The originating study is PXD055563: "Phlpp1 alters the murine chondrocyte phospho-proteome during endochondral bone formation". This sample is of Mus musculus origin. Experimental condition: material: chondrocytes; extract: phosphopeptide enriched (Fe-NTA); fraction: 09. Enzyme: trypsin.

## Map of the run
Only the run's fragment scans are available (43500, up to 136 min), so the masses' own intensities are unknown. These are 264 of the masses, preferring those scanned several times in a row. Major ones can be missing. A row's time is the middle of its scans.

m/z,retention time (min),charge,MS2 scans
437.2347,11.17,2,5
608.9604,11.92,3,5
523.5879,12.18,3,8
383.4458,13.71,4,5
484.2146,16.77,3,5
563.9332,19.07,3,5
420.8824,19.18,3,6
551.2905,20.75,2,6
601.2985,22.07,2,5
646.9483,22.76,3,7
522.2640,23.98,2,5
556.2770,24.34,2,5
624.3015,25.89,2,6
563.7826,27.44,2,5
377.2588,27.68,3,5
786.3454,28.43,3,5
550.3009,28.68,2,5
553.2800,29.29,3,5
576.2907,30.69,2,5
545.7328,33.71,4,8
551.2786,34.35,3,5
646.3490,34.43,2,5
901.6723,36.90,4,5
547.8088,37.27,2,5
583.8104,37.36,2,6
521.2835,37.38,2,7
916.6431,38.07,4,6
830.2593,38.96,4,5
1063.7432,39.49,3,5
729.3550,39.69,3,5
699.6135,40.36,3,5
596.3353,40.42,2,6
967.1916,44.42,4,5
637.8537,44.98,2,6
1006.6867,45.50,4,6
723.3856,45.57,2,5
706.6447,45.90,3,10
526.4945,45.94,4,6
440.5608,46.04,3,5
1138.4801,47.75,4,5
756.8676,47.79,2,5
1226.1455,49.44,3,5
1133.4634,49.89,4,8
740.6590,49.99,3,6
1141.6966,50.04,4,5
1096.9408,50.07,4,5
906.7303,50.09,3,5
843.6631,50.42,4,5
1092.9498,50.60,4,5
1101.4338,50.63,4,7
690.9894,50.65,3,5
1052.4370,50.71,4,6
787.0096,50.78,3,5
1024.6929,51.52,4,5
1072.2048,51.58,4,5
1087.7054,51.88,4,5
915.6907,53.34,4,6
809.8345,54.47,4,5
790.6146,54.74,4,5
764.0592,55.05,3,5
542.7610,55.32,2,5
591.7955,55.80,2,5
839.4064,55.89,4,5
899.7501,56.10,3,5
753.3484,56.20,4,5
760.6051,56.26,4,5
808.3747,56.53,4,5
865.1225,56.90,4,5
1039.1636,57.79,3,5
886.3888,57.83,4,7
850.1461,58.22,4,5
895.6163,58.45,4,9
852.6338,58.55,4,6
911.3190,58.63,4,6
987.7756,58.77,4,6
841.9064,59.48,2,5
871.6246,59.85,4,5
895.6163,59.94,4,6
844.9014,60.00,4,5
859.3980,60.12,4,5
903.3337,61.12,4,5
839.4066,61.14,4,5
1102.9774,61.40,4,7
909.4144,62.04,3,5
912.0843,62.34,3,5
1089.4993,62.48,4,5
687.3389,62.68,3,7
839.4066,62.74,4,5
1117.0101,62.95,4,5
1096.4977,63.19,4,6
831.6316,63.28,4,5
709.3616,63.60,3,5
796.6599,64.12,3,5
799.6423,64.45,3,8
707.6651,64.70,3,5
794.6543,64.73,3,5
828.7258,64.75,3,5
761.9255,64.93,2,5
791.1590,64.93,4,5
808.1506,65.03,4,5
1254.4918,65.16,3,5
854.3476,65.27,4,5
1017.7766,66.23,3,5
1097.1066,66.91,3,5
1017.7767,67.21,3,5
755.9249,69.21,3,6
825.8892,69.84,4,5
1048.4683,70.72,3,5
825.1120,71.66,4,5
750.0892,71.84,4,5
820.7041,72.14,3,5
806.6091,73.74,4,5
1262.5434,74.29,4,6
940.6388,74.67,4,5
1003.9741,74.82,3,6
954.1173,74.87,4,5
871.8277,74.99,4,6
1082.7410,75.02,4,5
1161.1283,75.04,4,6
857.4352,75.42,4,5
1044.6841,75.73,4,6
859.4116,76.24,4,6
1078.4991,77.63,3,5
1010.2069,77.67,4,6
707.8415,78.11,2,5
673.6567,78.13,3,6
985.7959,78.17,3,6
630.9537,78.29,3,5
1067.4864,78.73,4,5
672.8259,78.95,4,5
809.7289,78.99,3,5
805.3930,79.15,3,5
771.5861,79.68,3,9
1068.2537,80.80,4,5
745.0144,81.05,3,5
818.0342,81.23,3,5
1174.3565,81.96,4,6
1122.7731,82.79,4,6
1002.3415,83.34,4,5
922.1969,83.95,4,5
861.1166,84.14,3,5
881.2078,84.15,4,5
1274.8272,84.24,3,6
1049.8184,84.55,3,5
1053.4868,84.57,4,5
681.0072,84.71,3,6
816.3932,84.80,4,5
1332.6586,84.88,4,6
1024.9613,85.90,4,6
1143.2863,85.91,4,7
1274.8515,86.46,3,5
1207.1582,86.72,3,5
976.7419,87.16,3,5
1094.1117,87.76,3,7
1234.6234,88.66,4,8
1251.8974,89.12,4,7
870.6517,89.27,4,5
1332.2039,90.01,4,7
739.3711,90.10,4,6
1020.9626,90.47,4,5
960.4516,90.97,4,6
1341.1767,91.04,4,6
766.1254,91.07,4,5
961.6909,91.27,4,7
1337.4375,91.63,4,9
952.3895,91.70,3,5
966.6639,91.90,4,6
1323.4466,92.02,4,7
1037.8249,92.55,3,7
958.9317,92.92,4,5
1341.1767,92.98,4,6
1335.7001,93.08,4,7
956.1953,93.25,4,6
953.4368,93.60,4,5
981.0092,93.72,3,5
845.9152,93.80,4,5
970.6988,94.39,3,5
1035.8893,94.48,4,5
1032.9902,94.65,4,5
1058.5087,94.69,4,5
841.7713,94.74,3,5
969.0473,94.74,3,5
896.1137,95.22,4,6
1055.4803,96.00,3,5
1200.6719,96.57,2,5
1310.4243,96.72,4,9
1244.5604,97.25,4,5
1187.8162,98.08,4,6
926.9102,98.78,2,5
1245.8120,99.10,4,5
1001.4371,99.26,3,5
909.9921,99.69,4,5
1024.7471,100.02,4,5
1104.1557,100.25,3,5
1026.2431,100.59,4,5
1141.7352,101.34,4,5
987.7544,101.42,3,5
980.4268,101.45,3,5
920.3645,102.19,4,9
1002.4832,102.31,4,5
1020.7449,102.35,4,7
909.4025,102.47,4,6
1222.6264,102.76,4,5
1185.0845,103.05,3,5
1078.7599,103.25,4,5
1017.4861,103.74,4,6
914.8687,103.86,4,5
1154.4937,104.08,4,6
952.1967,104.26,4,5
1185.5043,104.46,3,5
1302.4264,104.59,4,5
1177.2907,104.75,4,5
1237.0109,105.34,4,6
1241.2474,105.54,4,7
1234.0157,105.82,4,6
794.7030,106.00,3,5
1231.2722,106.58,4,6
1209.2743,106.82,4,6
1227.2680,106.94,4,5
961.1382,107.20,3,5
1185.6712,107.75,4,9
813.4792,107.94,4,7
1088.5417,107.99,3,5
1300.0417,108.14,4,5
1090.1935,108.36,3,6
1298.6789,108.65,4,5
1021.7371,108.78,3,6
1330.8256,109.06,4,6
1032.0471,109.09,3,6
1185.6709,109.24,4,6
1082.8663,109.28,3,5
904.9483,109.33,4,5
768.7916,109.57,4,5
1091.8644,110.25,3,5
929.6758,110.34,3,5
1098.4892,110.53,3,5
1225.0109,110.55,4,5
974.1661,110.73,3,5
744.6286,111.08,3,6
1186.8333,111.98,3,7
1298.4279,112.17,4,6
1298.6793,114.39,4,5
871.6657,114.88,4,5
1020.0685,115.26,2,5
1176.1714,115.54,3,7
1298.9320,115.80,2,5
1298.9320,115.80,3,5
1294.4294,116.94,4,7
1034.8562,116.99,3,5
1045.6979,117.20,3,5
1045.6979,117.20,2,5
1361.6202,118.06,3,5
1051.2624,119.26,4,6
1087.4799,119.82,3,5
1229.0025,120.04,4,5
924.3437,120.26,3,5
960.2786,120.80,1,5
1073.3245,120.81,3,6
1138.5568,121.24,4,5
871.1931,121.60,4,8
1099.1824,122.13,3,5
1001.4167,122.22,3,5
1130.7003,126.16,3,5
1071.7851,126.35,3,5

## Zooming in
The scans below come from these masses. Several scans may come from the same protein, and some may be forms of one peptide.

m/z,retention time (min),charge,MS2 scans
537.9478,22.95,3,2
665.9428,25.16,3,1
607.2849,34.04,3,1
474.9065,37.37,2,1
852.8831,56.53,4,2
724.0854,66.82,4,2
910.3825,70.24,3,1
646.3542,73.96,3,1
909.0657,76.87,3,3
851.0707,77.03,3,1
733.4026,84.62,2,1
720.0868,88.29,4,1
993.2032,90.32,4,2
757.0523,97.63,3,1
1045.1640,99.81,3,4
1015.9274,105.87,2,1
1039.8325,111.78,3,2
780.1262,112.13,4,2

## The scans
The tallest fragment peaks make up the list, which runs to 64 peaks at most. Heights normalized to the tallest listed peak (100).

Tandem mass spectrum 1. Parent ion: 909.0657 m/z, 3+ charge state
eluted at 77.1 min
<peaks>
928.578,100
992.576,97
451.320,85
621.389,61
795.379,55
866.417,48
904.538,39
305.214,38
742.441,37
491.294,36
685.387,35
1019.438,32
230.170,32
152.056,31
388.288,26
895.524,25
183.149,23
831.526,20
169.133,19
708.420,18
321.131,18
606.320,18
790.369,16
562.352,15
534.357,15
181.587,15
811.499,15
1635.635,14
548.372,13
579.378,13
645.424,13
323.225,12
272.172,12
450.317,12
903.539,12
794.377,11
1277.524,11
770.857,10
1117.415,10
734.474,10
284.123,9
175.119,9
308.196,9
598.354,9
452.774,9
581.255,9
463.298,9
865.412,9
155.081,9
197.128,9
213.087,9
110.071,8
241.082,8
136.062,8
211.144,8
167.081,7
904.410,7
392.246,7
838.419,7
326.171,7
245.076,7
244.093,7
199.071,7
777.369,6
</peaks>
Ions assigned:
y1 +K[+304.2071]: 451.320
y2 +M[+15.9949]: 598.354
y3 +S: 685.387
y5 +PI: 895.524
y6 +P: 992.576
b1 +[+304.2071]-W: 491.294
b2 +D: 606.320
b6: 1117.415
y2-CH4SO: 534.357
y3-CH4SO: 621.389
y4-CH4SO: 734.474
y5-CH4SO: 831.526
y6-CH4SO: 928.578
b4-H3PO4: 790.369
b5-H3PO4: 904.410
b6-H3PO4: 1019.438
b8-H3PO4: 1277.524
b11-H3PO4: 1635.635
a1: 463.298
internal PPI: 308.196
cleaved tag: 305.214
Possible peptides:
  [+304.2071]-WDS[+79.9663]DNDEENEDPPISM[+15.9949]K[+304.2071] - 0.99
Source protein: DmX-like protein 1 (Dmxl1, Q6PNC0)

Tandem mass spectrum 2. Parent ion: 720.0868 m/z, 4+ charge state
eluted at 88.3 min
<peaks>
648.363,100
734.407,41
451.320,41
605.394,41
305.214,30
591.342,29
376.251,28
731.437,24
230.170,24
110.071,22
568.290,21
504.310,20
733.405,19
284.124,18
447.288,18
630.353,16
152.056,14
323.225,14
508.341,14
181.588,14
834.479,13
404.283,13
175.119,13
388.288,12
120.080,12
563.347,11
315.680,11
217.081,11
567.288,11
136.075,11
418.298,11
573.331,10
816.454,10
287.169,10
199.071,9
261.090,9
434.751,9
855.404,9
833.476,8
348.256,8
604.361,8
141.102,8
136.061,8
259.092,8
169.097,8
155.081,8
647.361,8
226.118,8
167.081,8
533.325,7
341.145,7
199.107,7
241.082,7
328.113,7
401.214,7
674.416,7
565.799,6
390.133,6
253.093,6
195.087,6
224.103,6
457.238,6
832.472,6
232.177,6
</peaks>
Ions assigned:
y1 +K[+304.2071]: 451.320
y2 +G: 508.341
y3 +P: 605.394
b1 +[+304.2071]-A: 376.251
b2 +A: 447.288
b3 +G: 504.310
b4 +S: 591.342
b5 +G: 648.363
b7 +PA: 816.454
y4-H3PO4: 674.416
y5-H3PO4: 731.437
y6-H3PO4²⁺: 434.751
y8-H3PO4²⁺: 565.799
b4-H2O: 573.331
b5-H2O: 630.353
a1: 348.256
a4: 563.347
internal PA-CO: 141.102
internal GP: 155.081
internal PA: 169.097
internal HG: 195.087
internal DT-H2O: 199.071
internal DT: 217.081
internal GPA: 226.118
internal EE-H2O: 241.082
internal DH: 253.093
internal EE: 259.092
internal EM: 261.090
internal PAD: 284.124
internal GPAD: 341.145
internal EME: 390.133
immonium H: 110.071
immonium F: 120.080
cleaved tag: 305.214
Possible peptides:
  [+304.2071]-AAGSGPADTEMEEVFDHGS[+79.9663]PGK[+304.2071] - 0.99
Source protein: SWI/SNF-related matrix-associated actin-dependent regulator of chromatin subfamily A member 5 (Smarca5, Q91ZW3)

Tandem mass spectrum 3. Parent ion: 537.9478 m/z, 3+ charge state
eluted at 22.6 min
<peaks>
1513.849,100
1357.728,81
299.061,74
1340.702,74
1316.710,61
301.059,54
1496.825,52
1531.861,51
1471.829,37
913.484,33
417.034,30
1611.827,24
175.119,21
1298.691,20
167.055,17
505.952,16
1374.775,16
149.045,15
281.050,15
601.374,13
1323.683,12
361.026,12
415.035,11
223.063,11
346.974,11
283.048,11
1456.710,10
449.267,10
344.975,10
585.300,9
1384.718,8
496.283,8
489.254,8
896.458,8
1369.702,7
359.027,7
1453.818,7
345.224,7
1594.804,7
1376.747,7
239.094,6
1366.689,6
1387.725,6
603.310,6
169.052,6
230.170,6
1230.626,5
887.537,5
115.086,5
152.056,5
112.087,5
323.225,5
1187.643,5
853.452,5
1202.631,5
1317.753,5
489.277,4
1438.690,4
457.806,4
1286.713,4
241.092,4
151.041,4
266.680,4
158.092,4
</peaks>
Ions assigned:
y1 +R: 175.119
y3 +VA: 345.224
y5 +EE: 603.310
y8 +PGR: 913.484
b2²⁺ +[+304.2071]-AR: 266.680
b9: 1366.689
y1-NH3: 158.092
y5-H2O: 585.300
y8-NH3: 896.458
b3-H3PO4: 601.374
p: 1611.827
immonium R-NH3: 112.087
Possible peptides:
  [+304.2071]-ARS[+79.9663]PGREEVAR - 0.90
Source protein: Myosin phosphatase Rho interacting protein (Mprip, F6RND9)

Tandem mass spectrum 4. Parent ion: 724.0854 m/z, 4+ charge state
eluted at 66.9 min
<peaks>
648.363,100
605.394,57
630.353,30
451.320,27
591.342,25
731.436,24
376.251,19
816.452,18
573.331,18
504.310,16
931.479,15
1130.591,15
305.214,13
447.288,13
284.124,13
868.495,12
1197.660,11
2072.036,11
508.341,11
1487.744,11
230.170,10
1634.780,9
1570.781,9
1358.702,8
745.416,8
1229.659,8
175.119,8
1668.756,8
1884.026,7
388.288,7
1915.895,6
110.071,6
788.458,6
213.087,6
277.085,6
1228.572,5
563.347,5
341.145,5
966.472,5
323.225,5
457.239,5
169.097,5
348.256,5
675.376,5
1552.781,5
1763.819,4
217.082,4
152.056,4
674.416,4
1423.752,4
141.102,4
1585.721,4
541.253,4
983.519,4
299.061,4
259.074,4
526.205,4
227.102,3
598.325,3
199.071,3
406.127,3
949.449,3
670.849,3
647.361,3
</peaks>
Compared with scan 2, the neutral mass is about 15.99 Da heavier. Recurring here: that scan's b2, b3, b4, b5, b7, y1, y2 and y3.
Ions assigned:
y1 +K[+304.2071]: 451.320
y2 +G: 508.341
y3 +P: 605.394
y6 +HGS[+79.9663]: 966.472
y7²⁺ +D: 541.253
y8 +F: 1228.572
y11 +EEV: 1585.721
b1 +[+304.2071]-A: 376.251
b2 +A: 447.288
b3 +G: 504.310
b4 +S: 591.342
b5 +G: 648.363
b6 +P: 745.416
b7 +A: 816.452
b8 +D: 931.479
y4-H3PO4: 674.416
y5-H3PO4: 731.436
y6-H3PO4: 868.495
y6-NH3: 949.449
y7-H3PO4: 983.519
y8-H3PO4: 1130.591
y9-H3PO4: 1229.659
y10-H3PO4: 1358.702
y11-H3PO4: 1487.744
y12-H3PO4: 1634.780
y12-CH4SO: 1668.756
y13-H3PO4: 1763.819
b4-H2O: 573.331
b5-H2O: 630.353
a1: 348.256
a4: 563.347
a7: 788.458
internal PA-CO: 141.102
internal PA: 169.097
internal DT-H2O: 199.071
internal DT: 217.082
internal EM[+15.9949]-H2O: 259.074
internal EM[+15.9949]: 277.085
internal PAD: 284.124
internal GPAD: 341.145
internal EM[+15.9949]E: 406.127
immonium H: 110.071
cleaved tag: 305.214
Possible peptides:
  [+304.2071]-AAGSGPADTEM[+15.9949]EEVFDHGS[+79.9663]PGK[+304.2071] - 0.99
Source protein: SWI/SNF-related matrix-associated actin-dependent regulator of chromatin subfamily A member 5 (Smarca5, Q91ZW3)

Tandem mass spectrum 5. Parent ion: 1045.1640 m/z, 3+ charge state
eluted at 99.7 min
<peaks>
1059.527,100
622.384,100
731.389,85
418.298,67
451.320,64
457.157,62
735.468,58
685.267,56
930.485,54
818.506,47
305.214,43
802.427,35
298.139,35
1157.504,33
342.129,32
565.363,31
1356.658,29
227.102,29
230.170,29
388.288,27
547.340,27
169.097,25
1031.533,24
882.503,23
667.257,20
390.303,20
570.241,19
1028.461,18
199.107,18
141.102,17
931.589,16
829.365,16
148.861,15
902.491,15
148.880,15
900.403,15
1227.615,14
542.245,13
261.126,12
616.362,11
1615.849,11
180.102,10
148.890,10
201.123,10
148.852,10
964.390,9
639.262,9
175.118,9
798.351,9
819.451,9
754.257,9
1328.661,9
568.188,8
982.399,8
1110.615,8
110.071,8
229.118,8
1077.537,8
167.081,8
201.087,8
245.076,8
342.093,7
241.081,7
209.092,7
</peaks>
Ions assigned:
y1 +K[+304.2071]: 451.320
y2 +N: 565.363
y3 +G: 622.384
y4 +L: 735.468
y5 +M[+15.9949]: 882.503
y7 +DI: 1110.615
b1 +[+304.2071]-I: 418.298
b2 +E: 547.340
b4 +S[+79.9663]D: 829.365
b5 +A: 900.403
b6 +Q: 1028.461
b7 +E: 1157.504
y5-CH4SO: 818.506
y6-CH4SO: 931.589
y12-CH4SO: 1615.849
b3-H3PO4: 616.362
b4-H3PO4: 731.389
b5-H3PO4: 802.427
b6-H3PO4: 930.485
b7-H3PO4: 1059.527
b9-H3PO4: 1227.615
b10-H3PO4: 1356.658
a1: 390.303
internal PA-CO: 141.102
internal PA: 169.097
internal EP-CO: 199.107
internal AE: 201.087
internal DL-CO: 201.123
internal EP-H2O: 209.092
internal EP: 227.102
internal DL: 229.118
internal ED: 245.076
internal IM[+15.9949]: 261.126
internal EPA: 298.139
internal PED: 342.129
internal PEDD: 457.157
internal PEDDL: 570.241
internal PAEPED: 639.262
internal PEDDLD: 685.267
cleaved tag: 305.214
Possible peptides:
  [+304.2071]-IES[+79.9663]DAQEPAEPEDDLDIM[+15.9949]LGNK[+304.2071] - 0.99
Source protein: Eukaryotic translation initiation factor 2 subunit 2 (Eif2s2, Q99L45)

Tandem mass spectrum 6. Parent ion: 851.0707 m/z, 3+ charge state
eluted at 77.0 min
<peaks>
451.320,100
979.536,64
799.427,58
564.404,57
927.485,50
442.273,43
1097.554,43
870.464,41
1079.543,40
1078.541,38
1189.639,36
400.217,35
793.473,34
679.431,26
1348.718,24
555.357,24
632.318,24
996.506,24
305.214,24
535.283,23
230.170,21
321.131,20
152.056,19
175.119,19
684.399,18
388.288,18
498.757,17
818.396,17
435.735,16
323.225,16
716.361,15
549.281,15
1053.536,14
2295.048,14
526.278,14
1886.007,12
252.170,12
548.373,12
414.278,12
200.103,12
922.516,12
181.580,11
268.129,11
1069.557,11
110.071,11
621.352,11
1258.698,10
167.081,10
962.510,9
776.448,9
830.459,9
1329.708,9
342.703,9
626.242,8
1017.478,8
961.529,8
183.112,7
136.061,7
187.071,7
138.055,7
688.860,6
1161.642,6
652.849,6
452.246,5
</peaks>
Ions assigned:
y1 +K[+304.2071]: 451.320
y2 +L: 564.404
y3 +D: 679.431
y4 +N: 793.473
y5 +E: 922.516
y6 +G: 979.536
b1 +[+304.2071]-H: 442.273
b2 +L: 555.357
b3 +E: 684.399
b3²⁺: 342.703
b4 +D: 799.427
b4²⁺: 400.217
b5 +A: 870.464
b5²⁺: 435.735
b6 +G: 927.485
y4-NH3: 776.448
y6-H2O: 961.529
y6-NH3: 962.510
y8-H3PO4: 1161.642
y9-H3PO4: 1258.698
b7-H3PO4: 996.506
b7-H3PO4²⁺: 498.757
b8-H3PO4: 1097.554
b8-H3PO4²⁺: 549.281
a1: 414.278
internal DA: 187.071
immonium H: 110.071
cleaved tag: 305.214
Possible peptides:
  [+304.2071]-HLEDAGS[+79.9663]TPS[+79.9663]IGENDLK[+304.2071] - 0.85
  [+304.2071]-HLEDAGST[+79.9663]PS[+79.9663]IGENDLK[+304.2071] - 0.10
The fragments leave the site open.
Source protein: Rapamycin-insensitive companion of mTOR (Rictor, Q6QI06)

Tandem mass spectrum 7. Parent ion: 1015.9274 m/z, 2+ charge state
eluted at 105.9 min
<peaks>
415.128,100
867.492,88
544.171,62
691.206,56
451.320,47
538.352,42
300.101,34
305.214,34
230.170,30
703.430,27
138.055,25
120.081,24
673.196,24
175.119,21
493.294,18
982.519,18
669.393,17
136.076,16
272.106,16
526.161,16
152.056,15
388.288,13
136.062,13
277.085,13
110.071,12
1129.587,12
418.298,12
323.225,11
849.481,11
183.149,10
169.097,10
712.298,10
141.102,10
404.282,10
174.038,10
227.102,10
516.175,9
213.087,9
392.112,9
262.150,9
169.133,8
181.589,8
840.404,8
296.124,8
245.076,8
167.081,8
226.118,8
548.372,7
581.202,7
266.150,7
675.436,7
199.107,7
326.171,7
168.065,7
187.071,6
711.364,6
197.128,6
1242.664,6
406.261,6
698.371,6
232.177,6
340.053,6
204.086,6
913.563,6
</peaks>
Ions assigned:
y1 +K[+304.2071]: 451.320
y2 +S: 538.352
y3 +M: 669.393
y5 +PT: 867.492
y6 +D: 982.519
y7 +F: 1129.587
y8 +I: 1242.664
y5-H2O: 849.481
b3-H3PO4: 300.101
b4-H3PO4: 415.128
b5-H3PO4: 544.171
b6-H3PO4: 691.206
internal PT: 199.107
internal DP: 213.087
internal DE: 245.076
internal EM[+15.9949]: 277.085
internal S[+79.9663]GD: 340.053
internal DEM[+15.9949]: 392.112
immonium F: 120.081
cleaved tag: 305.214
Possible peptides:
  [+42.0106]-MS[+79.9663]GDEM[+15.9949]IFDPTMSK[+304.2071] - 0.99
Source protein: Eukaryotic translation initiation factor 2 subunit 2 (Eif2s2, Q99L45)

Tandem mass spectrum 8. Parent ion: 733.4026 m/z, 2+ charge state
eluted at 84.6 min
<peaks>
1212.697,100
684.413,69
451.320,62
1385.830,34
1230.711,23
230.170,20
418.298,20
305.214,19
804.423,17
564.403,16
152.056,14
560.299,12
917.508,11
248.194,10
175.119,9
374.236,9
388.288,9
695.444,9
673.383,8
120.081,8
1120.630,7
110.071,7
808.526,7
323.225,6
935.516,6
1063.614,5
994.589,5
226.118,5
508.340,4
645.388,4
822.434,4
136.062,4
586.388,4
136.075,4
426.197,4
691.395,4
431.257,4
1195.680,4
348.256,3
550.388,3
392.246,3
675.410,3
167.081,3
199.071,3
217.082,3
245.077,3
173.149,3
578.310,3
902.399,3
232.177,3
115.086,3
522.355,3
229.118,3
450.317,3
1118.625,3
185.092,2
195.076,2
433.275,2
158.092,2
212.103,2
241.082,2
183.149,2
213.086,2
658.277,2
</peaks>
Ions assigned:
y1 +K[+304.2071]: 451.320
y2 +I: 564.403
y3 +M: 695.444
y4 +L: 808.526
y6 +GE: 994.589
b3 +[+304.2071]-S[+79.9663]GE: 658.277
b5 +LM: 902.399
b2-H3PO4: 431.257
b3-H3PO4: 560.299
b4-H3PO4: 673.383
b5-H3PO4: 804.423
b6-H3PO4: 917.508
p-H3PO4²⁺: 684.413
cleaved tag: 305.214
Possible peptides:
  [+304.2071]-S[+79.9663]GELMIK[+304.2071] - 0.99
Source protein: FYVE and coiled-coil domain-containing protein 1 (Fyco1, Q8VDC1)

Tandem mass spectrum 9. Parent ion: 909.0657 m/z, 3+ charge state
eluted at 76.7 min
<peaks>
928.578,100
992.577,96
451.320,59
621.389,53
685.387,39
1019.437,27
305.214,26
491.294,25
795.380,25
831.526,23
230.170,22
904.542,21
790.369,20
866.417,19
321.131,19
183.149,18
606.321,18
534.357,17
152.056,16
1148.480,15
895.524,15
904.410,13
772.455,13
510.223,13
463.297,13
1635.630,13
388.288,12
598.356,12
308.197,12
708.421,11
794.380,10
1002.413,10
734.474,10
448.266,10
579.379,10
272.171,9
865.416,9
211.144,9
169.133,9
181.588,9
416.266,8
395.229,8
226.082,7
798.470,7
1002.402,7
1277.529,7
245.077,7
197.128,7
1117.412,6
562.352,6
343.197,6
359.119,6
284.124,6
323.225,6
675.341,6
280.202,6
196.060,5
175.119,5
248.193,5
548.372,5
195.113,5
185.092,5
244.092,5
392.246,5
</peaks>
Same precursor as scan 1 and at about the same time. Shared peaks include that scan's b1, b2, b6, y1, y2, y3, y5 and y6.
Ions assigned:
y1 +K[+304.2071]: 451.320
y2 +M[+15.9949]: 598.356
y3 +S: 685.387
y3²⁺: 343.197
y4 +I: 798.470
y5 +P: 895.524
y5²⁺: 448.266
y6 +P: 992.577
b1 +[+304.2071]-W: 491.294
b2 +D: 606.321
b6: 1117.412
y2-CH4SO: 534.357
y3-CH4SO: 621.389
y4-CH4SO: 734.474
y5-CH4SO: 831.526
y5-CH4SO²⁺: 416.266
y6-CH4SO: 928.578
b3-H3PO4: 675.341
b4-H3PO4: 790.369
b5-H3PO4: 904.410
b6-H3PO4: 1019.437
b7-H3PO4: 1148.480
b8-H3PO4: 1277.529
b11-H3PO4: 1635.630
a1: 463.297
internal PI-CO: 183.149
internal PP: 195.113
internal PI: 211.144
internal EN-H2O: 226.082
internal EN: 244.092
internal DE: 245.077
internal PPI: 308.197
internal NDE: 359.119
internal PPIS: 395.229
cleaved tag: 305.214
Possible peptides:
  [+304.2071]-WDS[+79.9663]DNDEENEDPPISM[+15.9949]K[+304.2071] - 0.99
Source protein: DmX-like protein 1 (Dmxl1, Q6PNC0)

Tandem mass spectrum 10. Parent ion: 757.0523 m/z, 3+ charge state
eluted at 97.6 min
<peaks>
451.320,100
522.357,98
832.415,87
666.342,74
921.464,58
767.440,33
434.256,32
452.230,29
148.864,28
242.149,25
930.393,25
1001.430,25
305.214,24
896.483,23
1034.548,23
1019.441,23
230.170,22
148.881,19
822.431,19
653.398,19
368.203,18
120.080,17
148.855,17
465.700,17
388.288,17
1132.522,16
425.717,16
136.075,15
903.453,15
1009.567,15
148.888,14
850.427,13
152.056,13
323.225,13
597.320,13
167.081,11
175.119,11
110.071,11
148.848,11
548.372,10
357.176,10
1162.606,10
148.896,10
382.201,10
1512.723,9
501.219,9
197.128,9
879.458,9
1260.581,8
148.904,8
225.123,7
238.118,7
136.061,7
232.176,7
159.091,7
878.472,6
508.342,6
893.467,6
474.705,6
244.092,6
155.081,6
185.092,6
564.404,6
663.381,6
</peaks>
Ions assigned:
y1 +K[+304.2071]: 451.320
y2 +A: 522.357
y3 +M: 653.398
y4 +N: 767.440
y5 +E: 896.483
y6 +L: 1009.567
b1 +[+304.2071]-E: 434.256
b2 +Y: 597.320
b6: 1019.441
b7 +L: 1132.522
b8 +Q: 1260.581
y5-H2O: 878.472
y5-NH3: 879.458
b3-H3PO4: 666.342
b5-H3PO4: 850.427
b5-H2O: 930.393
b6-H3PO4: 921.464
b6-H2O: 1001.430
b7-H3PO4: 1034.548
b8-H3PO4: 1162.606
internal PS-H2O: 167.081
internal PS: 185.092
internal LQ: 242.149
internal EN: 244.092
internal LEN: 357.176
immonium Y: 136.075
cleaved tag: 305.214
Possible peptides:
  [+304.2071]-EYS[+79.9663]PSALQLENMAK[+304.2071] - 0.99
Source protein: FYVE and coiled-coil domain-containing protein 1 (Fyco1, Q8VDC1)

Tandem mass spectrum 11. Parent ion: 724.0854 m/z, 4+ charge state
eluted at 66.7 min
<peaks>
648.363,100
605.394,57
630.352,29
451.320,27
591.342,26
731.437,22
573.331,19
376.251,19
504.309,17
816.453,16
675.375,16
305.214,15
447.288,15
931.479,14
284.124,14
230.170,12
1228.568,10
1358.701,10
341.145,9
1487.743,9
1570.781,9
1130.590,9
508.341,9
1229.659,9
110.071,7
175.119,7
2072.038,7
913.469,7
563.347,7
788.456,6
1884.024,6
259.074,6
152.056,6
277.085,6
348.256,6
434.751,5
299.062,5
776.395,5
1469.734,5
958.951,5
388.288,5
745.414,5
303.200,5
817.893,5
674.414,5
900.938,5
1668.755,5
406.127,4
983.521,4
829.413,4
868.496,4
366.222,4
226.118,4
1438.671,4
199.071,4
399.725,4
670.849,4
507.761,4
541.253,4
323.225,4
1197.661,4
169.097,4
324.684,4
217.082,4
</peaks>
The same precursor as scan 4 and at about the same time. The peaks in common include that scan's b6, b7, b8, y1, y2, y3, y7²⁺ and y8.
Ions assigned:
y1 +K[+304.2071]: 451.320
y2 +G: 508.341
y3 +P: 605.394
y3²⁺: 303.200
y5 +GS[+79.9663]: 829.413
y7²⁺ +DH: 541.253
y8 +F: 1228.568
b1 +[+304.2071]-A: 376.251
b2 +A: 447.288
b3 +G: 504.309
b4 +S: 591.342
b5 +G: 648.363
b6 +P: 745.414
b7 +A: 816.453
b8 +D: 931.479
y4-H3PO4: 674.414
y5-H3PO4: 731.437
y5-H3PO4²⁺: 366.222
y6-H3PO4: 868.496
y6-H3PO4²⁺: 434.751
y7-H3PO4: 983.521
y8-H3PO4: 1130.590
y9-H3PO4: 1229.659
y10-H3PO4: 1358.701
y10-H2O: 1438.671
y11-H3PO4: 1487.743
y12-CH4SO: 1668.755
y12-H3PO4²⁺: 817.893
b4-H2O: 573.331
b5-H2O: 630.352
b8-H2O: 913.469
a1: 348.256
a4: 563.347
a7: 788.456
internal PA: 169.097
internal DT-H2O: 199.071
internal DT: 217.082
internal GPA: 226.118
internal EM[+15.9949]-H2O: 259.074
internal EM[+15.9949]: 277.085
internal PAD: 284.124
internal GPAD: 341.145
internal EM[+15.9949]E: 406.127
immonium H: 110.071
cleaved tag: 305.214
Possible peptides:
  [+304.2071]-AAGSGPADTEM[+15.9949]EEVFDHGS[+79.9663]PGK[+304.2071] - 0.99
Source protein: SWI/SNF-related matrix-associated actin-dependent regulator of chromatin subfamily A member 5 (Smarca5, Q91ZW3)

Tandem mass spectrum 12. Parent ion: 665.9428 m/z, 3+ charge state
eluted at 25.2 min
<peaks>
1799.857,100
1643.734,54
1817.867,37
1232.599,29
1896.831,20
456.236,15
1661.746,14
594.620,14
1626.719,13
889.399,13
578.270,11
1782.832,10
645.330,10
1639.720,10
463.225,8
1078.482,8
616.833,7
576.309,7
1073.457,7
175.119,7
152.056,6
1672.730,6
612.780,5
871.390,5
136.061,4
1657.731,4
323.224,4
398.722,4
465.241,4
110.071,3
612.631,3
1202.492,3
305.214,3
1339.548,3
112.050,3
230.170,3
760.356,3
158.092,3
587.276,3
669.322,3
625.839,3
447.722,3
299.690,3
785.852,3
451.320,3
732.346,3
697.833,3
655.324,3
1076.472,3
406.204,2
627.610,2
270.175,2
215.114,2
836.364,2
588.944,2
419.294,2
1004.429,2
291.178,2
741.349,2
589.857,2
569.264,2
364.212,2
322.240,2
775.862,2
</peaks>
Ions assigned:
y1 +R: 175.119
y4 +SSG: 406.204
y5 +G: 463.225
y6 +L: 576.309
b2²⁺ +[+304.2071]-RH: 299.690
b3²⁺ +E: 364.212
y1-NH3: 158.092
y2-NH3: 215.114
y7-H3PO4: 645.330
y8-H3PO4: 760.356
y9-H3PO4: 889.399
y10-H3PO4: 1004.429
b2-NH3²⁺: 291.178
b4-H3PO4²⁺: 398.722
b5-H3PO4²⁺: 456.236
b7-H3PO4²⁺: 578.270
immonium H: 110.071
cleaved tag: 305.214
Possible peptides:
  [+304.2071]-RHES[+79.9663]DEDS[+79.9663]LGSSGR - 0.99
Source protein: Eukaryotic elongation factor 2 kinase (Eef2k, O08796)

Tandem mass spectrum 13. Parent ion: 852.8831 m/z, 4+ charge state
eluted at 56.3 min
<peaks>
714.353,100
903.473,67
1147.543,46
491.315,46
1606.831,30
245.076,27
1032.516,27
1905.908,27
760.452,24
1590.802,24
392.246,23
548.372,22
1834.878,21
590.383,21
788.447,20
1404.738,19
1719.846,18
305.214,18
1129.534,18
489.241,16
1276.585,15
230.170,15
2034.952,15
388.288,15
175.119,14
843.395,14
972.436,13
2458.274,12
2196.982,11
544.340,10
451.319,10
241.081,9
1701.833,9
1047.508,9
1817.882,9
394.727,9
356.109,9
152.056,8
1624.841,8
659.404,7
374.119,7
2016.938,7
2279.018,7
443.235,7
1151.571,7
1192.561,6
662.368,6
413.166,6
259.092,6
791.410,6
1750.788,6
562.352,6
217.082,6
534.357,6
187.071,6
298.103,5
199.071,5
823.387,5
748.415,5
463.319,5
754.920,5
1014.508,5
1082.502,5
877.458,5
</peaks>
Ions assigned:
y1 +R: 175.119
y4 +GQE: 489.241
y6 +PQ: 714.353
y7 +E: 843.395
y8 +E: 972.436
y9 +K[+304.2071]: 1404.738
y11 +GE: 1590.802
y12 +E: 1719.846
y13 +D: 1834.878
y14 +A: 1905.908
y15 +E: 2034.952
y16²⁺ +E: 1082.502
y17 +D: 2279.018
b1 +[+304.2071]-S: 392.246
b2 +V: 491.315
b3 +V: 590.383
y12-H2O: 1701.833
y15-H2O: 2016.938
b4-H3PO4: 659.404
b5-H3PO4: 788.447
b6-H3PO4: 903.473
b7-H3PO4: 1032.516
b8-H3PO4: 1147.543
b9-H3PO4: 1276.585
a2: 463.319
internal AD: 187.071
internal ED-CO: 217.082
internal EE-H2O: 241.081
internal ED: 245.076
internal EE: 259.092
internal EDE-H2O: 356.109
internal EDE: 374.119
internal EK[+304.2071]-CO: 534.357
internal EK[+304.2071]-H2O: 544.340
internal EK[+304.2071]: 562.352
internal EGEK[+304.2071]: 748.415
cleaved tag: 305.214
Possible peptides:
  [+304.2071]-SVVS[+79.9663]EDEDEEADEGEK[+304.2071]EEPQGQER - 0.99
Source protein: Histone acetyltransferase KAT6A (Kat6a, Q8BZ21)

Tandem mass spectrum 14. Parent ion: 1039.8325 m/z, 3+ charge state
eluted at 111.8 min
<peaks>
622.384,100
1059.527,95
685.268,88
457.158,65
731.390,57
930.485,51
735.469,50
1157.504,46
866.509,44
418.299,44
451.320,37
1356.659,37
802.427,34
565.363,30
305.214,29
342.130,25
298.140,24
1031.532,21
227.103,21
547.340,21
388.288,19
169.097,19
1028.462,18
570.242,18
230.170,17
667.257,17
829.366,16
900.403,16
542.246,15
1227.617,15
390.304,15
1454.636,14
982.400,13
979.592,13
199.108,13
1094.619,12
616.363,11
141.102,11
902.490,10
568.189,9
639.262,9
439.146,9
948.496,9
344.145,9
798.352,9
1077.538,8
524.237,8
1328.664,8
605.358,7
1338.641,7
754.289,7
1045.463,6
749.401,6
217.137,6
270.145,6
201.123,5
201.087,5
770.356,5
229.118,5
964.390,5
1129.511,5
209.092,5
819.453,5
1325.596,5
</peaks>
Against scan 5, the neutral mass is about 15.99 Da lighter. The peaks in common include that scan's b4, b5, b6, b7, y1, y2, y3 and y4. Moved by the same mass: that scan's y5 to 866.509, y7 to 1094.619.
Ions assigned:
y1 +K[+304.2071]: 451.320
y2 +N: 565.363
y3 +G: 622.384
y4 +L: 735.469
y5 +M: 866.509
y6 +I: 979.592
y7 +D: 1094.619
b1 +[+304.2071]-I: 418.299
b2 +E: 547.340
b4 +S[+79.9663]D: 829.366
b5 +A: 900.403
b6 +Q: 1028.462
b7 +E: 1157.504
b9 +PA: 1325.596
b10 +E: 1454.636
y3-NH3: 605.358
b3-H3PO4: 616.363
b4-H3PO4: 731.390
b5-H3PO4: 802.427
b6-H3PO4: 930.485
b7-H3PO4: 1059.527
b9-H3PO4: 1227.617
b10-H3PO4: 1356.659
a1: 390.304
a7: 1129.511
internal PA-CO: 141.102
internal PA: 169.097
internal EP-CO: 199.108
internal AE: 201.087
internal DL-CO: 201.123
internal EP-H2O: 209.092
internal EP: 227.103
internal DL: 229.118
internal EPA: 298.140
internal PED: 342.130
internal DDL: 344.145
internal PEDD: 457.158
internal PAEPE: 524.237
internal PEDDL: 570.242
internal PAEPED: 639.262
internal PEDDLD: 685.268
cleaved tag: 305.214
Possible peptides:
  [+304.2071]-IES[+79.9663]DAQEPAEPEDDLDIMLGNK[+304.2071] - 0.99
Source protein: Eukaryotic translation initiation factor 2 subunit 2 (Eif2s2, Q99L45)

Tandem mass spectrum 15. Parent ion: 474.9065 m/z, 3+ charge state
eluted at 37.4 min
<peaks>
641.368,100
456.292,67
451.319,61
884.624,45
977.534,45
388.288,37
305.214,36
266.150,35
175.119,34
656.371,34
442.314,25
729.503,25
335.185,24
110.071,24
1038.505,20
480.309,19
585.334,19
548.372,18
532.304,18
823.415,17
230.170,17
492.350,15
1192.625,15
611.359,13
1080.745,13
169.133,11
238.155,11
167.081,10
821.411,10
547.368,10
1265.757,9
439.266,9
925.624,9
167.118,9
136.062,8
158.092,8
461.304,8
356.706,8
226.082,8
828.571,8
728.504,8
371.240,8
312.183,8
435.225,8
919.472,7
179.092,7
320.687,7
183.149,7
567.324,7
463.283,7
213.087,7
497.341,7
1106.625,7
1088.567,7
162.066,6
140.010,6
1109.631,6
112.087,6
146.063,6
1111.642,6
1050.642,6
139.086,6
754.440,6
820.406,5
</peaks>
Ions assigned:
y1 +R: 175.119
y4 +PLA: 456.292
y5 +E: 585.334
y6 +A: 656.371
b2 +[+304.2071]-TG: 463.283
y1-NH3: 158.092
y4-NH3: 439.266
y5-H2O: 567.324
y9-H3PO4: 919.472
b3-H3PO4: 532.304
b4-H3PO4²⁺: 335.185
b6-H3PO4²⁺: 435.225
immonium H: 110.071
immonium R-NH3: 112.087
cleaved tag: 305.214
Possible peptides:
  [+304.2071]-TGS[+79.9663]HAEPLAR - 0.98
Source protein: Constitutive coactivator of PPAR-gamma-like protein 1 (FAM120A, Q6A0A9)

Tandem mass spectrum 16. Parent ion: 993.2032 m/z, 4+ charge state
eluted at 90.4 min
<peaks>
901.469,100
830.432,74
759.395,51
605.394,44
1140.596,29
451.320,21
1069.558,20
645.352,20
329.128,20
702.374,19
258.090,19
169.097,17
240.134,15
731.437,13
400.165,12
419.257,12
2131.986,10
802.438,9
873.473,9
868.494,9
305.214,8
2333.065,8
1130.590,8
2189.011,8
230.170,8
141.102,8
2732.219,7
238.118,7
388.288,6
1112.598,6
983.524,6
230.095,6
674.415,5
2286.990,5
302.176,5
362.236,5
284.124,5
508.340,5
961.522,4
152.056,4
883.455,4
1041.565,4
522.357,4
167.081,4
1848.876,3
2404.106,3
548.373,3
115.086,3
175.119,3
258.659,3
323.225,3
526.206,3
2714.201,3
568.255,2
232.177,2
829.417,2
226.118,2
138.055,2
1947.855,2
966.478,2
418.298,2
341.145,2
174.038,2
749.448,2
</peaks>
Relative to scan 2, this peptide measures about 1092.47 Da heavier. Shared peaks include scan 2's y1, y2 and y3.
Ions assigned:
y1 +K[+304.2071]: 451.320
y2 +G: 508.340
y3 +P: 605.394
y5 +GS[+79.9663]: 829.417
y6 +H: 966.478
y18: 2286.990
b1 +[+304.2071]-G: 362.236
b2 +G: 419.257
b4 +PE: 645.352
b5 +G: 702.374
b6 +G: 759.395
b7 +A: 830.432
b8 +A: 901.469
b10 +PA: 1069.558
b11 +A: 1140.596
y4-H3PO4: 674.415
y5-H3PO4: 731.437
y6-H3PO4: 868.494
y7-H3PO4: 983.524
y8-H3PO4: 1130.590
y14-H3PO4: 1848.876
y17-H3PO4: 2131.986
y18-H3PO4: 2189.011
y20-H3PO4: 2333.065
y21-H3PO4: 2404.106
y24-H3PO4: 2732.219
b8-H2O: 883.455
a7: 802.438
a8: 873.473
a10: 1041.565
a11: 1112.598
internal AP-CO: 141.102
internal AP: 169.097
internal GPA: 226.118
internal PC[+57.0215]-CO: 230.095
internal AAP: 240.134
internal PC[+57.0215]: 258.090
internal GPE: 284.124
internal APC[+57.0215]: 329.128
internal GPEG: 341.145
internal FDH: 400.165
internal PAAPC[+57.0215]A: 568.255
cleaved tag: 305.214
Possible peptides:
  [+304.2071]-GGPEGGAAPAAPC[+57.0215]AAGSGPADTEMEEVFDHGS[+79.9663]PGK[+304.2071] - 0.99
Source protein: SWI/SNF-related matrix-associated actin-dependent regulator of chromatin subfamily A member 5 (Smarca5, Q91ZW3)

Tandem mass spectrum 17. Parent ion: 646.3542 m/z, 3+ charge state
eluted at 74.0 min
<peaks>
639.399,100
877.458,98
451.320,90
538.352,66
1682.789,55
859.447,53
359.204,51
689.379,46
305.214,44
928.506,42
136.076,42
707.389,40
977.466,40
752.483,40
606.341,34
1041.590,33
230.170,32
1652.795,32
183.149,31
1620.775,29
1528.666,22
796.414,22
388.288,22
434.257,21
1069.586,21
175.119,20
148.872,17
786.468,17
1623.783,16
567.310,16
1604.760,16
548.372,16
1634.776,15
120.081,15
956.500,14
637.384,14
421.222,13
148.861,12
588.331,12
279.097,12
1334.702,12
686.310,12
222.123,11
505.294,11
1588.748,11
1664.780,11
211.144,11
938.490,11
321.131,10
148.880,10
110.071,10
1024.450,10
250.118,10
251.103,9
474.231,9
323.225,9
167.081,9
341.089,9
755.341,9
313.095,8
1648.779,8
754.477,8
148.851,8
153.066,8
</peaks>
Ions assigned:
y1 +K[+304.2071]: 451.320
y2 +S: 538.352
y3 +T: 639.399
y4 +L: 752.483
b1 +[+304.2071]-E: 434.257
b2 +A: 505.294
b3 +T: 606.341
b4 +T: 707.389
b3-H2O: 588.331
b4-H2O: 689.379
b6-H3PO4: 877.458
cleaved tag: 305.214
Possible peptides:
  [+304.2071]-EATTST[+79.9663]PLLTSK[+304.2071] - 0.85
  [+304.2071]-EATTS[+79.9663]TPLLTSK[+304.2071] - 0.15
The fragments leave the site open.
Source protein: Nuclear valosin-containing protein-like (Nvl, Q9DBY8)

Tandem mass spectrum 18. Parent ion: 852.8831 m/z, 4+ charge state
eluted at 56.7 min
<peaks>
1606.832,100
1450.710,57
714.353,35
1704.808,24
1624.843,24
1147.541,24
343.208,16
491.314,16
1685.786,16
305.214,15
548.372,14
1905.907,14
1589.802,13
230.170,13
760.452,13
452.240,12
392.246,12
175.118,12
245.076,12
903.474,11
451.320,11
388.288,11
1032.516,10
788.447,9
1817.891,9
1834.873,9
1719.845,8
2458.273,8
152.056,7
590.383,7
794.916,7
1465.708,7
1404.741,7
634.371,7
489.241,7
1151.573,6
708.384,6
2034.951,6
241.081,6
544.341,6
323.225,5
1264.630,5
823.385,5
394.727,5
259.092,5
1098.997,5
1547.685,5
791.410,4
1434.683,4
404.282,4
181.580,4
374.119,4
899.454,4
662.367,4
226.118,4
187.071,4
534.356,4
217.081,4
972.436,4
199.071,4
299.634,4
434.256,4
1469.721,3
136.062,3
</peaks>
Same precursor as scan 13 and at about the same time. Recurring here: scan 13's y4, y6, y8, y9, y12, y13, y14 and y15.
Ions assigned:
y1 +R: 175.118
y4 +GQE: 489.241
y6 +PQ: 714.353
y8 +EE: 972.436
y9 +K[+304.2071]: 1404.741
y12 +EGE: 1719.845
y13 +D: 1834.873
y14 +A: 1905.907
y15 +E: 2034.951
b1 +[+304.2071]-S: 392.246
b2 +V: 491.314
b3 +V: 590.383
b5-H3PO4: 788.447
b6-H3PO4: 903.474
b7-H3PO4: 1032.516
b8-H3PO4: 1147.541
internal EDE: 374.119
cleaved tag: 305.214
Possible peptides:
  [+304.2071]-SVVS[+79.9663]EDEDEEADEGEK[+304.2071]EEPQGQER - 0.99
Source protein: Histone acetyltransferase KAT6A (Kat6a, Q8BZ21)

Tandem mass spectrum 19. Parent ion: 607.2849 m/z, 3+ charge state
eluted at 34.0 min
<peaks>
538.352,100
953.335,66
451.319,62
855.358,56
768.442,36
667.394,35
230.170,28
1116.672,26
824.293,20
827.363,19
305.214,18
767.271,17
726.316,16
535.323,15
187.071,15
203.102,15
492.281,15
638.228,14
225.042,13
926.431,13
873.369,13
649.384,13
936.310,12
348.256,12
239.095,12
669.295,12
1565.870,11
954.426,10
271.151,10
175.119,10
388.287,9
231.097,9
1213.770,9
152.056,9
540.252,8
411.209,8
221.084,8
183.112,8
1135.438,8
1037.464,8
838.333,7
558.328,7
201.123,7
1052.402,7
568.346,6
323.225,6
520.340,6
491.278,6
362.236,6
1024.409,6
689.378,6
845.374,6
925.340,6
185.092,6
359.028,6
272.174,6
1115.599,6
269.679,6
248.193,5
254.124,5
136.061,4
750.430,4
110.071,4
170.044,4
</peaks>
Ions assigned:
y1 +K[+304.2071]: 451.319
y2 +S: 538.352
y2²⁺: 269.679
b2 +[+42.0106]-SG: 187.071
b7: 838.333
y2-H2O: 520.340
cleaved tag: 305.214
Possible peptides:
  [+42.0106]-SGDEM[+15.9949]IFDPTMSK[+304.2071] - 0.65
  [+42.0106]-SGDEMIFDPTM[+15.9949]SK[+304.2071] - 0.25
The fragments leave the site open.
Source protein: Eukaryotic translation initiation factor 2 subunit 2 (Eif2s2, Q99L45)

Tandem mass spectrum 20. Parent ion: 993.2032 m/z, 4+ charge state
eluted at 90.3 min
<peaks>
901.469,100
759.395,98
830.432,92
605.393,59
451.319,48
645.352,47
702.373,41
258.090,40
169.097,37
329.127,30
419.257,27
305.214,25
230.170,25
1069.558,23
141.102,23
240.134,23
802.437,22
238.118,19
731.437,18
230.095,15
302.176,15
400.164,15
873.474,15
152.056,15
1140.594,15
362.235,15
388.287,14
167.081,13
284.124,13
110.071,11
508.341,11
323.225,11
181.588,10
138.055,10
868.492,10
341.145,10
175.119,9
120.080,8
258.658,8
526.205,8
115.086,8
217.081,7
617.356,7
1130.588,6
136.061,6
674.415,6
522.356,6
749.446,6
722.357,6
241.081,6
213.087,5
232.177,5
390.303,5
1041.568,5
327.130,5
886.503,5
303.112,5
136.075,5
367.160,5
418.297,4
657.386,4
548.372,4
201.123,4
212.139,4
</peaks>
The same precursor as scan 16 and at about the same time. Recurring here: that scan's b6, b7, b8, b10, b11, y1, y2 and y3.
Ions assigned:
y1 +K[+304.2071]: 451.319
y2 +G: 508.341
y3 +P: 605.393
b1 +[+304.2071]-G: 362.235
b2 +G: 419.257
b4 +PE: 645.352
b5 +G: 702.373
b6 +G: 759.395
b7 +A: 830.432
b8 +A: 901.469
b10 +PA: 1069.558
b11 +A: 1140.594
y4-H3PO4: 674.415
y5-H3PO4: 731.437
y6-H3PO4: 868.492
y8-H3PO4: 1130.588
a4: 617.356
a7: 802.437
a8: 873.474
a10: 1041.568
internal AP-CO: 141.102
internal AP: 169.097
internal DT: 217.081
internal PC[+57.0215]-CO: 230.095
internal AAP: 240.134
internal PC[+57.0215]: 258.090
internal GPE: 284.124
internal C[+57.0215]AA: 303.112
internal APC[+57.0215]: 329.127
internal GPEG: 341.145
internal AAPC[+57.0215]: 400.164
immonium H: 110.071
immonium F: 120.080
cleaved tag: 305.214
Possible peptides:
  [+304.2071]-GGPEGGAAPAAPC[+57.0215]AAGSGPADTEMEEVFDHGS[+79.9663]PGK[+304.2071] - 0.85
  another sequence or form - 0.15
Source protein: SWI/SNF-related matrix-associated actin-dependent regulator of chromatin subfamily A member 5 (Smarca5, Q91ZW3)

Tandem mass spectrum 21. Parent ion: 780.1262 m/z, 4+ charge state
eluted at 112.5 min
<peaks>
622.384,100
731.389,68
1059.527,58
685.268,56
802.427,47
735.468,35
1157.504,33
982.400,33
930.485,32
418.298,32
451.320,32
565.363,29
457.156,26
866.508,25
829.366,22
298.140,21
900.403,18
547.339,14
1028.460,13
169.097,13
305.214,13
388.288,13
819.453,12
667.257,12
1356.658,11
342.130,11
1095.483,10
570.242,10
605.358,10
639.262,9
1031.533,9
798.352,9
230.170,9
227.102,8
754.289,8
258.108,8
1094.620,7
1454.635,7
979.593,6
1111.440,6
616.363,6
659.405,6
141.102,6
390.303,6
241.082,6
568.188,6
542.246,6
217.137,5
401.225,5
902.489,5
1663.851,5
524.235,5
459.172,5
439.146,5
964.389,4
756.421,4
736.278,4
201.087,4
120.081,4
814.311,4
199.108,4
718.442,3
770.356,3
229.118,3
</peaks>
The same neutral mass as scan 14, at another charge. Recurring here: that scan's b10, y1, y2, y3, y4, y5, y6 and y7.
Ions assigned:
y1 +K[+304.2071]: 451.320
y2 +N: 565.363
y3 +G: 622.384
y4 +L: 735.468
y5 +M: 866.508
y6 +I: 979.593
y7 +D: 1094.620
y12: 1663.851
b1 +[+304.2071]-I: 418.298
b2 +E: 547.339
b4 +S[+79.9663]D: 829.366
b5 +A: 900.403
b6 +Q: 1028.460
b7 +E: 1157.504
b10 +PAE: 1454.635
y3-NH3: 605.358
y4-NH3: 718.442
b3-H3PO4: 616.363
b4-H3PO4: 731.389
b5-H3PO4: 802.427
b6-H3PO4: 930.485
b7-H3PO4: 1059.527
b10-H3PO4: 1356.658
a1: 390.303
internal PA-CO: 141.102
internal PA: 169.097
internal EP-CO: 199.108
internal AE: 201.087
internal EP: 227.102
internal DL: 229.118
internal QE: 258.108
internal EPA: 298.140
internal PED: 342.130
internal PEDD: 457.156
internal DDLD: 459.172
internal PAEPE: 524.235
internal PEDDL: 570.242
internal PAEPED: 639.262
internal PEDDLD: 685.268
cleaved tag: 305.214
Possible peptides:
  [+304.2071]-IES[+79.9663]DAQEPAEPEDDLDIMLGNK[+304.2071] - 0.99
Source protein: Eukaryotic translation initiation factor 2 subunit 2 (Eif2s2, Q99L45)

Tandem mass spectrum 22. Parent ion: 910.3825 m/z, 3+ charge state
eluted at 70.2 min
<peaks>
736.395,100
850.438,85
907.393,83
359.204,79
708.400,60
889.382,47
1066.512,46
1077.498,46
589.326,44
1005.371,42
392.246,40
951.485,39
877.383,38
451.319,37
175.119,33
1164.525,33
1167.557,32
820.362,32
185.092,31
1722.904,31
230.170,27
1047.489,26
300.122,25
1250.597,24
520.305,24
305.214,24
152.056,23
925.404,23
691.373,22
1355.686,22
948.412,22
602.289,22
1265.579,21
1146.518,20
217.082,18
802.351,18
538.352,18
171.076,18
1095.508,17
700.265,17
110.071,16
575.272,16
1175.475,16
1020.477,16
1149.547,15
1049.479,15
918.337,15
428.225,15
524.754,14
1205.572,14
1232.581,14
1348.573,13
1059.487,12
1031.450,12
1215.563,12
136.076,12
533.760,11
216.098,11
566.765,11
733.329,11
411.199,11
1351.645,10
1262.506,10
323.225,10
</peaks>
Ions assigned:
y1 +R: 175.119
y3 +PS: 359.204
y6 +SSS[+79.9663]: 700.265
y8 +SM: 918.337
y9 +S: 1005.371
y11 +GI: 1175.475
y12 +S: 1262.506
b1 +[+304.2071]-S: 392.246
b2 +Q: 520.305
b5 +S[+79.9663]FN: 948.412
y4-H3PO4: 428.225
y6-H3PO4: 602.289
y7-H3PO4: 733.329
y8-H3PO4: 820.362
y9-H3PO4: 907.393
y10-H3PO4: 1020.477
y11-H3PO4: 1077.498
y12-H3PO4: 1164.525
y13-H3PO4: 1265.579
b3-H3PO4: 589.326
b4-H3PO4: 736.395
b5-H3PO4: 850.438
b6-H3PO4: 951.485
b6-H2O: 1031.450
b7-H3PO4: 1066.512
b8-H3PO4: 1167.557
b9-H2O: 1348.573
internal PS: 185.092
internal NT: 216.098
internal TD: 217.082
cleaved tag: 305.214
Possible peptides:
  [+304.2071]-SQS[+79.9663]FNTDTTTSGISSMSSS[+79.9663]PSR - 0.95
Source protein: Rapamycin-insensitive companion of mTOR (Rictor, Q6QI06)

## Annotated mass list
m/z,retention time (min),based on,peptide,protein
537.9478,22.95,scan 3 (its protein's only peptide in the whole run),[+304.2071]-ARS[+79.9663]PGREEVAR,Mprip (rests on one peptide)
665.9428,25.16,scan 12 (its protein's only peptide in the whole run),[+304.2071]-RHES[+79.9663]DEDS[+79.9663]LGSSGR,Eef2k (rests on one peptide)
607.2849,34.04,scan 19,[+42.0106]-SGDEM[+15.9949]IFDPTMSK[+304.2071] (site uncertain),Eif2s2
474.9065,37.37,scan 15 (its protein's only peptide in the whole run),[+304.2071]-TGS[+79.9663]HAEPLAR,FAM120A (rests on one peptide)
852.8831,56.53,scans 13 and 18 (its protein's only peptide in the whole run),[+304.2071]-SVVS[+79.9663]EDEDEEADEGEK[+304.2071]EEPQGQER,Kat6a (rests on one peptide)
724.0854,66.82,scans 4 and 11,[+304.2071]-AAGSGPADTEM[+15.9949]EEVFDHGS[+79.9663]PGK[+304.2071],Smarca5
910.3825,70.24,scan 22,[+304.2071]-SQS[+79.9663]FNTDTTTSGISSMSSS[+79.9663]PSR,Rictor
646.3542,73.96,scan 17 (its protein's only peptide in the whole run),[+304.2071]-EATTST[+79.9663]PLLTSK[+304.2071] (site uncertain),Nvl (rests on one peptide)
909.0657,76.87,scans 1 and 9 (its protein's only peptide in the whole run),[+304.2071]-WDS[+79.9663]DNDEENEDPPISM[+15.9949]K[+304.2071],Dmxl1 (rests on one peptide)
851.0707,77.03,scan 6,[+304.2071]-HLEDAGS[+79.9663]TPS[+79.9663]IGENDLK[+304.2071] (site uncertain),Rictor
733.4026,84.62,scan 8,[+304.2071]-S[+79.9663]GELMIK[+304.2071],Fyco1
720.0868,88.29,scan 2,[+304.2071]-AAGSGPADTEMEEVFDHGS[+79.9663]PGK[+304.2071],Smarca5
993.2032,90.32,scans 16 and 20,[+304.2071]-GGPEGGAAPAAPC[+57.0215]AAGSGPADTEMEEVFDHGS[+79.9663]PGK[+304.2071],Smarca5
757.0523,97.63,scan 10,[+304.2071]-EYS[+79.9663]PSALQLENMAK[+304.2071],Fyco1
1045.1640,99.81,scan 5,[+304.2071]-IES[+79.9663]DAQEPAEPEDDLDIM[+15.9949]LGNK[+304.2071],Eif2s2
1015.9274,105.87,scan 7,[+42.0106]-MS[+79.9663]GDEM[+15.9949]IFDPTMSK[+304.2071],Eif2s2
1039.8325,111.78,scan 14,[+304.2071]-IES[+79.9663]DAQEPAEPEDDLDIMLGNK[+304.2071],Eif2s2
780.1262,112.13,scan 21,[+304.2071]-IES[+79.9663]DAQEPAEPEDDLDIMLGNK[+304.2071],Eif2s2

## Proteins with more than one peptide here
- Scans 2, 4, 11, 16 and 20: 2 peptides of SWI/SNF-related matrix-associated actin-dependent regulator of chromatin subfamily A member 5 (Smarca5, Q91ZW3). These scans cover residues 34-68 of its 1051 residues.
- Scans 5, 7, 14, 19 and 21: 3 peptides of Eukaryotic translation initiation factor 2 subunit 2 (Eif2s2, Q99L45). These scans cover residues 1-14 and 103-124 of its 331 residues.
- Scans 6 and 22: 2 peptides of Rapamycin-insensitive companion of mTOR (Rictor, Q6QI06). These scans cover residues 1167-1183 and 1216-1237 of its 1708 residues.
- Scans 8 and 10: 2 peptides of FYVE and coiled-coil domain-containing protein 1 (Fyco1, Q8VDC1). These scans cover residues 327-340 and 1302-1308 of its 1437 residues.